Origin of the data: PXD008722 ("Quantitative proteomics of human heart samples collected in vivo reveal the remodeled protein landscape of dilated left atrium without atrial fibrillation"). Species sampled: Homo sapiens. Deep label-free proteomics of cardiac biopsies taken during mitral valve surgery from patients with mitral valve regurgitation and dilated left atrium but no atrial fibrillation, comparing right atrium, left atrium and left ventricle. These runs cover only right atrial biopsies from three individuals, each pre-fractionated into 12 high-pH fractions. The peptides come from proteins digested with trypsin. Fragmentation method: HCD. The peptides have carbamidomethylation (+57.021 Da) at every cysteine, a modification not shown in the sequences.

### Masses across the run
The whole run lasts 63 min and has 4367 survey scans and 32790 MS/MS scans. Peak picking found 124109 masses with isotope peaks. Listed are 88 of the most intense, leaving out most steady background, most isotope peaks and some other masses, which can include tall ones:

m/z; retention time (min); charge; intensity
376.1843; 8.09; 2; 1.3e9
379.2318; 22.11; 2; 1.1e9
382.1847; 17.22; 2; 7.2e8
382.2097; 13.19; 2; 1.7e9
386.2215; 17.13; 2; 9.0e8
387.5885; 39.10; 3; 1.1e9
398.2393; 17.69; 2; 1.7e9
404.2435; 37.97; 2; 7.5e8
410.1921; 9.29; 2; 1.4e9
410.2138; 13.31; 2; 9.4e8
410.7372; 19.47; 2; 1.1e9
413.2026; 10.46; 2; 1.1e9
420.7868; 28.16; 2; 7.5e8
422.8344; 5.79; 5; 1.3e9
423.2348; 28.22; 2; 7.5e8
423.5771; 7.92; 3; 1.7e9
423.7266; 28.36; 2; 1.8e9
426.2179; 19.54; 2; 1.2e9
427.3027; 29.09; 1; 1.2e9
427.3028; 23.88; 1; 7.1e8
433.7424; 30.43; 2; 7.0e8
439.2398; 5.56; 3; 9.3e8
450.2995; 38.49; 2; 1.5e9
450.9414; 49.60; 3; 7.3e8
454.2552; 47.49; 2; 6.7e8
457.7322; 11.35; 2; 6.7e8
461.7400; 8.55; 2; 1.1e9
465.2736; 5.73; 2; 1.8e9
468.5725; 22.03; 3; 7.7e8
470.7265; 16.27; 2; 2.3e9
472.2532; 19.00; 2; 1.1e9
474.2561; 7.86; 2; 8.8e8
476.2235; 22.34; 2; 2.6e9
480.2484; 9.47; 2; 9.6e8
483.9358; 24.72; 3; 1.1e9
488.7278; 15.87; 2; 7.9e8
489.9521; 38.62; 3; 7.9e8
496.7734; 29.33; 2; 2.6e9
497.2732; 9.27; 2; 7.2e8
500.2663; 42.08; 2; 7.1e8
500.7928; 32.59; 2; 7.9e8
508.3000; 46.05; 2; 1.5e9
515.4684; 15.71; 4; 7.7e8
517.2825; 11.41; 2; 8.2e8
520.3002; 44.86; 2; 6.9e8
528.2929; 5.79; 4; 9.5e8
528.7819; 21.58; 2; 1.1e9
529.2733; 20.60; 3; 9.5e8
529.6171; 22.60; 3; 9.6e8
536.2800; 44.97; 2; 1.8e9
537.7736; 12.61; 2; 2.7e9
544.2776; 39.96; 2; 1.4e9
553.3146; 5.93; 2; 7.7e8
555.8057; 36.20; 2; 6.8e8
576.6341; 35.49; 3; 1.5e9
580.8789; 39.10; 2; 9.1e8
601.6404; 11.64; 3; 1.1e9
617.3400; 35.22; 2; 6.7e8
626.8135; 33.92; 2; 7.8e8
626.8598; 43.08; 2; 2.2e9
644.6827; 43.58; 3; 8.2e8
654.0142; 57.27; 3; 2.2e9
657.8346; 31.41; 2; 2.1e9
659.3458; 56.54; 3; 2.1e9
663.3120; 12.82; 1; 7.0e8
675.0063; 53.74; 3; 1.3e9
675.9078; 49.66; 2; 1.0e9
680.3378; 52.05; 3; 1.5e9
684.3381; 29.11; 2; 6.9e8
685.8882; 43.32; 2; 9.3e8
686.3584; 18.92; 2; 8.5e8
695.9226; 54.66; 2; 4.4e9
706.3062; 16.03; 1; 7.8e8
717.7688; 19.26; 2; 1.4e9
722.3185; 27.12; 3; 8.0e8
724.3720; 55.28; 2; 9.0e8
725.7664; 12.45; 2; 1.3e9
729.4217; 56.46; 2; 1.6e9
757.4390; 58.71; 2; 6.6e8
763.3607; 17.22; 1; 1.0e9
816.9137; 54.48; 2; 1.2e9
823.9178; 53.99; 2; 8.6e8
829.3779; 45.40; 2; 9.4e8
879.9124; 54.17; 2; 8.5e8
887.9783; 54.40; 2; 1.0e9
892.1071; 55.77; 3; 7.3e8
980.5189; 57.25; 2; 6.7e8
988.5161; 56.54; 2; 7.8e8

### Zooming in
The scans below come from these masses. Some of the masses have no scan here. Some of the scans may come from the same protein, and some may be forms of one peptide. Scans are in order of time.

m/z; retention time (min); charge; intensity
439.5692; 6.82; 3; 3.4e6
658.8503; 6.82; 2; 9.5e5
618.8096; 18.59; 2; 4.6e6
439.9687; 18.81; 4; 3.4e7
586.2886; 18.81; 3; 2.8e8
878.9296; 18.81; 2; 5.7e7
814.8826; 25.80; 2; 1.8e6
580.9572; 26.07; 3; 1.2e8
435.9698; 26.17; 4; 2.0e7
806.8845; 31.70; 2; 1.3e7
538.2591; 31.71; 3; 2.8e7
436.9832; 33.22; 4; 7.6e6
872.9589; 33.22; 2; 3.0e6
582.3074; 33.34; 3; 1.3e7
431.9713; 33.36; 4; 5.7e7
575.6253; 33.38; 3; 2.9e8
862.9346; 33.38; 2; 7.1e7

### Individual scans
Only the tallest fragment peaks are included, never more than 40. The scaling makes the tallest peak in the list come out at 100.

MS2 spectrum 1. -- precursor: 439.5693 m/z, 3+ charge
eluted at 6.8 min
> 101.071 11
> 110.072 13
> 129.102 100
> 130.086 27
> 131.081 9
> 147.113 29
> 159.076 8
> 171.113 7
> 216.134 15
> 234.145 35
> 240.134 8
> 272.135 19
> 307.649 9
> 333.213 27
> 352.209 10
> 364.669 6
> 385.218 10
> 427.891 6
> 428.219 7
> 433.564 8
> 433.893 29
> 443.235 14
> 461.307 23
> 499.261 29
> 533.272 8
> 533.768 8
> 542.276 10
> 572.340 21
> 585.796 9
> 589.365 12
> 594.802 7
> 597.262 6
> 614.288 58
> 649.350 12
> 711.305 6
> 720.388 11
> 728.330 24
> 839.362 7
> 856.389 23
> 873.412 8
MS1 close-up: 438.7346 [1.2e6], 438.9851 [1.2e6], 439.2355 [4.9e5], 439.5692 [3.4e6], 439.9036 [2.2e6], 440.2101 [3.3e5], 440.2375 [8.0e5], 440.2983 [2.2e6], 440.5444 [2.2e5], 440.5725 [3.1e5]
Identified fragments:
129.10  y1-H2O
614.29  b5
234.15  y2
433.89  p-NH3^3+
147.11  y1
499.26  b4
333.21  y3
130.09  y1-NH3
728.33  b6
461.31  y4
856.39  b7
572.34  y5-NH3
272.14  b2
216.13  y2-H2O
589.37  y5
101.07  Q immonium
352.21  y6^2+
542.28  b9^2+
385.22  b3
585.80  b10^2+
307.65  b5^2+
533.77  b9-NH3^2+
533.27  b9-H2O^2+
433.56  p-H2O^3+
839.36  b7-NH3
711.31  b6-NH3
364.67  b6^2+
597.26  b5-NH3
Rank 1: N(deam)RINDNQKVSK (high, 98%)
From: Troponin T, cardiac muscle (TNNT2, P45379)

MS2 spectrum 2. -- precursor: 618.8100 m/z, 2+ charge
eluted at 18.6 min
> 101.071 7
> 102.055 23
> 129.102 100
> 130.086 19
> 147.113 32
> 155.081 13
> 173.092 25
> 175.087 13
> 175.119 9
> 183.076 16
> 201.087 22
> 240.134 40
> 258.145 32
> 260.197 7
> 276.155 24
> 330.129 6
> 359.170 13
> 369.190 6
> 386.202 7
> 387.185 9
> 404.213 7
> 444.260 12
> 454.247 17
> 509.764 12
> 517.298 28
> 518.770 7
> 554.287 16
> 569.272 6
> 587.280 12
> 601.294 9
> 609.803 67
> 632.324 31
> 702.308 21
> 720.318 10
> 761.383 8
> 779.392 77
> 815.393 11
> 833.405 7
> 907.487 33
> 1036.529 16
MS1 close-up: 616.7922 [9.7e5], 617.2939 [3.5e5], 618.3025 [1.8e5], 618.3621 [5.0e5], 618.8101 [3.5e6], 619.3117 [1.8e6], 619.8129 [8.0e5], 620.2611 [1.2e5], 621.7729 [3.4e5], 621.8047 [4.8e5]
Identified fragments:
129.10  y1-H2O
779.39  y6
609.80  p-H2O^2+
907.49  y7
258.15  y2-H2O
147.11  y1
632.32  y5
517.30  y4
173.09  a2
276.16  y2
102.06  a1
201.09  b2
702.31  b6-H2O
130.09  y1-NH3
454.25  y7^2+
183.08  b2-H2O
554.29  y9^2+
1036.53  y8
509.76  y8-H2O^2+
587.28  b5-H2O
815.39  b7-H2O
720.32  b6
387.19  y3-NH3
761.38  y6-H2O
386.20  y3-H2O
404.21  y3
518.77  y8^2+
833.41  b7
101.07  Q immonium
330.13  b3
Rank 1: EAEKFDLQEK (high, 99%)
From: Troponin T, cardiac muscle (TNNT2, P45379)

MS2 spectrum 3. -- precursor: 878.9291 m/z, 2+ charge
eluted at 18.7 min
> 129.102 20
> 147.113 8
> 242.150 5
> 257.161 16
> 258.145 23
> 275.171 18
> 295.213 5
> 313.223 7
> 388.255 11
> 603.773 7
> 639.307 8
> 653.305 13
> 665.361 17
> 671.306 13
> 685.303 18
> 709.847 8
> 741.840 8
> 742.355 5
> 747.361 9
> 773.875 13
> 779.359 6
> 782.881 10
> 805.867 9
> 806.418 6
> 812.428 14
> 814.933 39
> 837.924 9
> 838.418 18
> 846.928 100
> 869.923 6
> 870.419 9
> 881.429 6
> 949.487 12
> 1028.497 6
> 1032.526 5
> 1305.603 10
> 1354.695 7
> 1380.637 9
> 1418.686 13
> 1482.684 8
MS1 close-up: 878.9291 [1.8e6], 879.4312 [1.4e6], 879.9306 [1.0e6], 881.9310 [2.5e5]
Identified fragments:
846.93  p-CH4SO^2+
258.15  y2-NH3
129.10  y1-H2O
275.17  y2
685.30  b12^2+
665.36  y6
257.16  y2-H2O
812.43  y7
1418.69  b13-CH4SO
949.49  y8
388.26  y3
1305.60  b12-CH4SO
747.36  y13-CH4SO^2+
870.42  p-NH3^2+
1380.64  y12-CH4SO
805.87  b14^2+
147.11  y1
1482.68  b13
741.84  b13^2+
603.77  b11^2+
313.22  b3
1028.50  b9-CH4SO
779.36  y13^2+
869.92  p-H2O^2+
881.43  b8-CH4SO
295.21  b3-H2O
1032.53  y9-CH4SO
Rank 1: KALSNM(ox)M(ox)HFGGYIQK (high, 99%)
From: Troponin T, cardiac muscle (TNNT2, P45379)

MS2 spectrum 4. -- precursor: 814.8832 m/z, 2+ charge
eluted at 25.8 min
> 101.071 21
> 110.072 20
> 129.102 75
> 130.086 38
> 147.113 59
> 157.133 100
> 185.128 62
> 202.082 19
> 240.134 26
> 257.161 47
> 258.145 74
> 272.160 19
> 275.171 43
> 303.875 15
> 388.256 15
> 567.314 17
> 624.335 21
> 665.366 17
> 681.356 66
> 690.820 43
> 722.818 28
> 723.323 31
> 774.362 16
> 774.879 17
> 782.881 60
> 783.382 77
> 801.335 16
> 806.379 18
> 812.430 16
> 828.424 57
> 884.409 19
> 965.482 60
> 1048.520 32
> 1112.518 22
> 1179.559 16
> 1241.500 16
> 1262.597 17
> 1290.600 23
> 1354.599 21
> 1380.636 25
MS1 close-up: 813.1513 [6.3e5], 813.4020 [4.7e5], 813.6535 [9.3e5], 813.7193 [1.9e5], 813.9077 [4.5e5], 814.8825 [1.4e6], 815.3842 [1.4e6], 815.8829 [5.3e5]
Against scan 3, this peptide measures about 128.09 Da lighter. Shared peaks include that scan's y1, y2, y3, y6 and y7. Moved by the same mass: that scan's b3 to 185.13 (b2 here), b13 to 1354.60 (b12 here).
Identified fragments:
157.13  a2
783.38  p-CH4SO^2+ isotope
129.10  y1-H2O
258.15  y2-NH3
185.13  b2
782.88  p-CH4SO^2+
147.11  y1
257.16  y2-H2O
275.17  y2
690.82  y12-CH4SO^2+
130.09  y1-NH3
723.32  y12^2+ isotope
722.82  y12^2+
1380.64  y12-CH4SO
1290.60  b12-CH4SO
1354.60  b12
101.07  Q immonium
110.07  H immonium
272.16  b3
665.37  y6
1241.50  b11
812.43  y7
1179.56  y10-CH4SO
388.26  y3
Rank 1: ALSNM(ox)M(ox)HFGGYIQK (low, 55%); alternatively ALSNMM(ox)H(ox)FGGYIQK (low, 45%)
The peaks do not settle the modification site.
From: Troponin T, cardiac muscle (TNNT2, P45379)

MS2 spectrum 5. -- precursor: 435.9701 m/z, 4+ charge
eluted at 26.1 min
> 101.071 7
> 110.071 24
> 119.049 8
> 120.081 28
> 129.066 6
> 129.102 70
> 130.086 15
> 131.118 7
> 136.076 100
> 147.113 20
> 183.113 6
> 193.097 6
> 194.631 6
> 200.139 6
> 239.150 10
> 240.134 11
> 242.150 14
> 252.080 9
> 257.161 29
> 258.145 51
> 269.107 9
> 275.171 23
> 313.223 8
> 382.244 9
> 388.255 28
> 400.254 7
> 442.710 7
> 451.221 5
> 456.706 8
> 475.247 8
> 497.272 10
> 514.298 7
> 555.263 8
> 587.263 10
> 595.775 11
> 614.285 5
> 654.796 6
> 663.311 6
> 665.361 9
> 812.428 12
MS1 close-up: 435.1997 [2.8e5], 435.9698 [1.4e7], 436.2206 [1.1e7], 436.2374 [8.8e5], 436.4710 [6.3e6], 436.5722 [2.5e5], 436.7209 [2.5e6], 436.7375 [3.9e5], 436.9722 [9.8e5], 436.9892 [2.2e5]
Relative to scan 3, this peptide measures about 15.99 Da lighter. Recurring here: that scan's b3, y1, y2, y3, y6 and y7. Shifted by that mass, divided by the ion's charge: that scan's b11^2+ to 595.78.
Identified fragments:
136.08  Y immonium
129.10  y1-H2O
258.15  y2-NH3
257.16  y2-H2O
388.26  y3
120.08  F immonium
110.07  H immonium
275.17  y2
147.11  y1
130.09  y1-NH3
242.15  int. IQ
812.43  y7
595.78  b11^2+
497.27  b5-NH3
587.26  b11-NH3^2+
665.36  y6
382.24  b4-H2O
313.22  b3
475.25  y8^2+
456.71  b8-NH3^2+
101.07  Q immonium
514.30  b5
400.25  b4
194.63  y3^2+
200.14  b2
183.11  b2-NH3
614.29  y10^2+
Rank 1: KALSNMM(ox)HFGGYIQK (low, 60%); alternatively KALSNM(ox)MHFGGYIQK (very low, 35%)
The peaks do not settle the modification site.
From: Troponin T, cardiac muscle (TNNT2, P45379)

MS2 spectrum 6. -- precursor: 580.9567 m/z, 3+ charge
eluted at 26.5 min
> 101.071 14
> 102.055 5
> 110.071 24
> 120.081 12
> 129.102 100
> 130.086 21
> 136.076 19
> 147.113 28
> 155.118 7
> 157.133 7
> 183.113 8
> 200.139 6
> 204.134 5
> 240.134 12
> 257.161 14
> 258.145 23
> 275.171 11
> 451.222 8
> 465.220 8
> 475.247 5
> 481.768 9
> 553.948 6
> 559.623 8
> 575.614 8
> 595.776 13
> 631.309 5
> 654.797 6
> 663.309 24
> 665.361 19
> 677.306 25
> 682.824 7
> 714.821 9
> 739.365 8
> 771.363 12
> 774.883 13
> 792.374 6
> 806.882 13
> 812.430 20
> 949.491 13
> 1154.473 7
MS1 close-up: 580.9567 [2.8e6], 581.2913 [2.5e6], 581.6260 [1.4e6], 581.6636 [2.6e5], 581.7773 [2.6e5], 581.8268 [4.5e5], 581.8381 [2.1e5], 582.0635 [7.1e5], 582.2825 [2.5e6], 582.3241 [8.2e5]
Identified fragments:
129.10  y1-H2O
147.11  y1
677.31  b12^2+
110.07  H immonium
258.15  y2-NH3
130.09  y1-NH3
812.43  y7
665.36  y6
136.08  Y immonium
101.07  Q immonium
257.16  y2-H2O
595.78  b11^2+
806.88  y14^2+
774.88  y14-CH4SO^2+
949.49  y8
771.36  y13^2+
120.08  F immonium
275.17  y2
714.82  y12^2+
183.11  b2-NH3
739.37  y13-CH4SO^2+
559.62  p-CH4SO^3+
465.22  b8^2+
682.82  y12-CH4SO^2+
792.37  b7
200.14  b2
475.25  y8^2+
Rank 1: KALSNMM(ox)HFGGYIQK (low, 50%); alternatively KALSNM(ox)MHFGGYIQK (low, 50%)
The peaks do not settle the modification site.
From: Troponin T, cardiac muscle (TNNT2, P45379)

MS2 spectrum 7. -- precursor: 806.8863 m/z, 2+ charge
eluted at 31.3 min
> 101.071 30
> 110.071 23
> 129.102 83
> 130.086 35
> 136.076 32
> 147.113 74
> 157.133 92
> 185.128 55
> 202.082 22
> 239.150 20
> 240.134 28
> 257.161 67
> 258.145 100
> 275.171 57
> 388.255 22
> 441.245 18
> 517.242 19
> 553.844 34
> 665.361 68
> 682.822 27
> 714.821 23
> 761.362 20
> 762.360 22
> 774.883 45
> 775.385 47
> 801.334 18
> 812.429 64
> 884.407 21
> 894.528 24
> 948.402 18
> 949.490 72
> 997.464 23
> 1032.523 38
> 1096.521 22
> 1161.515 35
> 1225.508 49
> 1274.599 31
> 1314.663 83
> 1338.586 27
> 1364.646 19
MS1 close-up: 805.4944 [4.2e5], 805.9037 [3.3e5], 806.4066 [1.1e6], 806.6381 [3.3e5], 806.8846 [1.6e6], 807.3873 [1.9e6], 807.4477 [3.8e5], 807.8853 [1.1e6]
Relative to scan 3, the neutral mass is about 144.09 Da lighter. The peaks in common include scan 3's y1, y2, y3, y6, y7 and y8. Moved by the same mass: that scan's b13 to 1338.59 (b12 here).
Identified fragments:
258.15  y2-NH3
157.13  a2
129.10  y1-H2O
147.11  y1
949.49  y8
665.36  y6
257.16  y2-H2O
812.43  y7
275.17  y2
185.13  b2
1225.51  b11
775.39  p-CH4SO^2+ isotope
774.88  p-CH4SO^2+
1032.52  y9-CH4SO
1161.52  b11-CH4SO
130.09  y1-NH3
136.08  Y immonium
1274.60  b12-CH4SO
101.07  Q immonium
1338.59  b12
682.82  y12-CH4SO^2+
110.07  H immonium
714.82  y12^2+
388.26  y3
202.08  int. SN
762.36  y13-H2O^2+
1096.52  y9
884.41  b8-CH4SO
1364.65  y12-CH4SO
517.24  b5
801.33  b7
948.40  b8
Rank 1: ALSNMM(ox)HFGGYIQK (high, 98%)
From: Troponin T, cardiac muscle (TNNT2, P45379)

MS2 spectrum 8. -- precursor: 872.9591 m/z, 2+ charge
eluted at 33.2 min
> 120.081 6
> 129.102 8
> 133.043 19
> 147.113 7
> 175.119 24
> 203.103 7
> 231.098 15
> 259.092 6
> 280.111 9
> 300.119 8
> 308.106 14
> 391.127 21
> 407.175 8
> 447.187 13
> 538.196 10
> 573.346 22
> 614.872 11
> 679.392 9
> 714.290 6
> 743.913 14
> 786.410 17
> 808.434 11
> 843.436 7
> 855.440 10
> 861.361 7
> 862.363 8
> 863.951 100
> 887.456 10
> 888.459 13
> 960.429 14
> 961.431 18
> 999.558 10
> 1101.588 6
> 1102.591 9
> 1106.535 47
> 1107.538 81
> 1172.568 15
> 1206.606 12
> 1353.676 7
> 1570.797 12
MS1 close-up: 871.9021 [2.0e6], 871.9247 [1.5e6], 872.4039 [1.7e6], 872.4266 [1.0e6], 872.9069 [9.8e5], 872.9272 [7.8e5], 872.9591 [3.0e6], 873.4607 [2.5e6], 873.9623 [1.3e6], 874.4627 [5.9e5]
Identified fragments:
863.95  p-H2O^2+
175.12  y1
573.35  y4
1172.57  b10
231.10  a2
743.91  y12^2+
1570.80  b13
614.87  y10^2+
808.43  y13^2+
999.56  y8-NH3
679.39  y11^2+
259.09  b2
Rank 1: EEEELVSLKDRIER (fairly high, 90%)
From: Troponin T, cardiac muscle (TNNT2, P45379)

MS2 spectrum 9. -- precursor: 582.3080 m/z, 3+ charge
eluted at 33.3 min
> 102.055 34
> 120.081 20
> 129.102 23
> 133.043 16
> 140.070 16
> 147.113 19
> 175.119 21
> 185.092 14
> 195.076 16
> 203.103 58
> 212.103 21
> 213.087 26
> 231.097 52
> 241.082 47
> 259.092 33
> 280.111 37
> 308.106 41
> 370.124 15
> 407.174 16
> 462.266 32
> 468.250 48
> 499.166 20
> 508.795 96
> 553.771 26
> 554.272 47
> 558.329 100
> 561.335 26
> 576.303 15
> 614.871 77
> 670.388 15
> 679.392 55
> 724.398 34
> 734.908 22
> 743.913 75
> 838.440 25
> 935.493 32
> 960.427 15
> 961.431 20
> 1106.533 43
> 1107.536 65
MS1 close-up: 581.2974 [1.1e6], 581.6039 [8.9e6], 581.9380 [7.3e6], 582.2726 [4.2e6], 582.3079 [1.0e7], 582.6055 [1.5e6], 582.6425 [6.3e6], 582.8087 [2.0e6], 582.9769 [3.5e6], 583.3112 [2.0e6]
The same neutral mass as scan 8, in a different charge state and at about the same time. Recurring here: scan 8's b2, y1, y10^2+, y11^2+ and y12^2+.
Identified fragments:
558.33  y9^2+
508.80  y8^2+
614.87  y10^2+
743.91  y12^2+
679.39  y11^2+
231.10  a2
241.08  b2-H2O
102.06  a1
259.09  b2
734.91  y12-H2O^2+
175.12  y1
499.17  b4-H2O
576.30  p-H2O^3+
670.39  y11-H2O^2+
370.12  b3-H2O
Rank 1: EEEELVSLKDRIER (fairly high, 90%)
From: Troponin T, cardiac muscle (TNNT2, P45379)

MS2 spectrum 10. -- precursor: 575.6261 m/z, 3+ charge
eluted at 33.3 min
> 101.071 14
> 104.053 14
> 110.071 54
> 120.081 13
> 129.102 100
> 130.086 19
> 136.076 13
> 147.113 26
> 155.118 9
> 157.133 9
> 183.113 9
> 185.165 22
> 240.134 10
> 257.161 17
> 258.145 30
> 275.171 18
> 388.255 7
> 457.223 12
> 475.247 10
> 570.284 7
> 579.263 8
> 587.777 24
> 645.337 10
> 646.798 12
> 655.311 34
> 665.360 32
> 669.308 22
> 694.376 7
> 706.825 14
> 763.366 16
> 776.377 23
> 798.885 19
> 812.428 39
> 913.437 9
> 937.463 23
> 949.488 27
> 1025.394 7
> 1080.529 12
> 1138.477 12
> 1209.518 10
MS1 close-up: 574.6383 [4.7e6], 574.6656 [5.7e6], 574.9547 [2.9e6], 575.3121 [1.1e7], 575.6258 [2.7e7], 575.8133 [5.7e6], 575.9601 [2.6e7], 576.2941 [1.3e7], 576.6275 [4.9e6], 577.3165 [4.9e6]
Against scan 3, this peptide measures about 31.99 Da lighter. Recurring here: that scan's y1, y2, y3, y6, y7 and y8. Shifted by that mass, divided by the ion's charge: scan 3's b11^2+ to 587.78, b12^2+ to 669.31, y13^2+ to 763.37.
Identified fragments:
129.10  y1-H2O
110.07  H immonium
812.43  y7
665.36  y6
258.15  y2-NH3
949.49  y8
147.11  y1
587.78  b11^2+
776.38  b7
669.31  b12^2+
130.09  y1-NH3
798.89  y14^2+
275.17  y2
257.16  y2-H2O
763.37  y13^2+
104.05  M immonium
101.07  Q immonium
706.83  y12^2+
136.08  Y immonium
120.08  F immonium
457.22  b8^2+
1080.53  y9
475.25  y8^2+
645.34  b6
913.44  b8
183.11  b2-NH3
579.26  b11-NH3^2+
388.26  y3
Rank 1: KALSNMMHFGGYIQK (high, 99%)
From: Troponin T, cardiac muscle (TNNT2, P45379)

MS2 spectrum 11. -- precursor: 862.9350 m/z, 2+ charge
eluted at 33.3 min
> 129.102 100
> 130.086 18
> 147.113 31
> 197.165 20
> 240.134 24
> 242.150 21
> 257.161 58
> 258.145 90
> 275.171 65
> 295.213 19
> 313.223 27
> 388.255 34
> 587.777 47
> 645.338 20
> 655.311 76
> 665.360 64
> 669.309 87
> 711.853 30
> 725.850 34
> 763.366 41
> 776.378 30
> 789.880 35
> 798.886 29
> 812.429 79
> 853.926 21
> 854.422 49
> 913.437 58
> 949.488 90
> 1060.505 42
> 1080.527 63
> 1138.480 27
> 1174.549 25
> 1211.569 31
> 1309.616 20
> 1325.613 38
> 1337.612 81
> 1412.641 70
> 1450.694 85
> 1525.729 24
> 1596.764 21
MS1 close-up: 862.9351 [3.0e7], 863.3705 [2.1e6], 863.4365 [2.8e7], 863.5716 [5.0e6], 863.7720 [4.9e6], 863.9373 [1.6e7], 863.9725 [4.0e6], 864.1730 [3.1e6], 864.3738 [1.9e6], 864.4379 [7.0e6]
Same neutral mass as scan 10, in a different charge state and at about the same time. Recurring here: that scan's y2, y3, y6, y7, y8, y9, y13^2+ and y14^2+.
Identified fragments:
129.10  y1-H2O
258.15  y2-NH3
949.49  y8
669.31  b12^2+
1450.69  b13
1337.61  b12
812.43  y7
1412.64  y12
275.17  y2
665.36  y6
1080.53  y9
257.16  y2-H2O
913.44  b8
854.42  p-NH3^2+
587.78  b11^2+
1060.51  b9
763.37  y13^2+
1325.61  y11
789.88  b14^2+
725.85  b13^2+
388.26  y3
1211.57  y10
147.11  y1
776.38  b7
798.89  y14^2+
313.22  b3
1174.55  b11
1525.73  y13
853.93  p-H2O^2+
1596.76  y14
242.15  int. IQ
1309.62  a12
645.34  b6
295.21  b3-H2O
130.09  y1-NH3
Rank 1: KALSNMMHFGGYIQK (high, 99%)
From: Troponin T, cardiac muscle (TNNT2, P45379)

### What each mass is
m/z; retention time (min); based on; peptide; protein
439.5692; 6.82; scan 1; N(deam)RINDNQKVSK; TNNT2
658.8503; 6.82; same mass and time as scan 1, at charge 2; N(deam)RINDNQKVSK; TNNT2
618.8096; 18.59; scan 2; EAEKFDLQEK; TNNT2
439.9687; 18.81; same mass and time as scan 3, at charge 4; KALSNM(ox)M(ox)HFGGYIQK; TNNT2
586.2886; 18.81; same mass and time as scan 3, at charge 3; KALSNM(ox)M(ox)HFGGYIQK; TNNT2
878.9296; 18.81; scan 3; KALSNM(ox)M(ox)HFGGYIQK; TNNT2
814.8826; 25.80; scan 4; ALSNM(ox)M(ox)HFGGYIQK (site uncertain); TNNT2
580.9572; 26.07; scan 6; KALSNMM(ox)HFGGYIQK (site uncertain); TNNT2
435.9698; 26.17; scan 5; KALSNMM(ox)HFGGYIQK (site uncertain); TNNT2
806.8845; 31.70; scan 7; ALSNMM(ox)HFGGYIQK; TNNT2
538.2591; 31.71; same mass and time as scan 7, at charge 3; ALSNMM(ox)HFGGYIQK; TNNT2
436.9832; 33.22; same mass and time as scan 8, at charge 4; EEEELVSLKDRIER; TNNT2
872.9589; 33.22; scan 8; EEEELVSLKDRIER; TNNT2
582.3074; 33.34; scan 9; EEEELVSLKDRIER; TNNT2
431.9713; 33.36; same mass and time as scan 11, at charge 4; KALSNMMHFGGYIQK; TNNT2
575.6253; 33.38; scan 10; KALSNMMHFGGYIQK; TNNT2
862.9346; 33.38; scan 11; KALSNMMHFGGYIQK; TNNT2

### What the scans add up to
- Scans 1, 2, 3, 4, 5, 6, 7, 8, 9, 10 and 11: 5 peptides of Troponin T, cardiac muscle (TNNT2, P45379). These scans cover residues 126-139, 186-200, 254-263 and 276-286 of its 298 residues.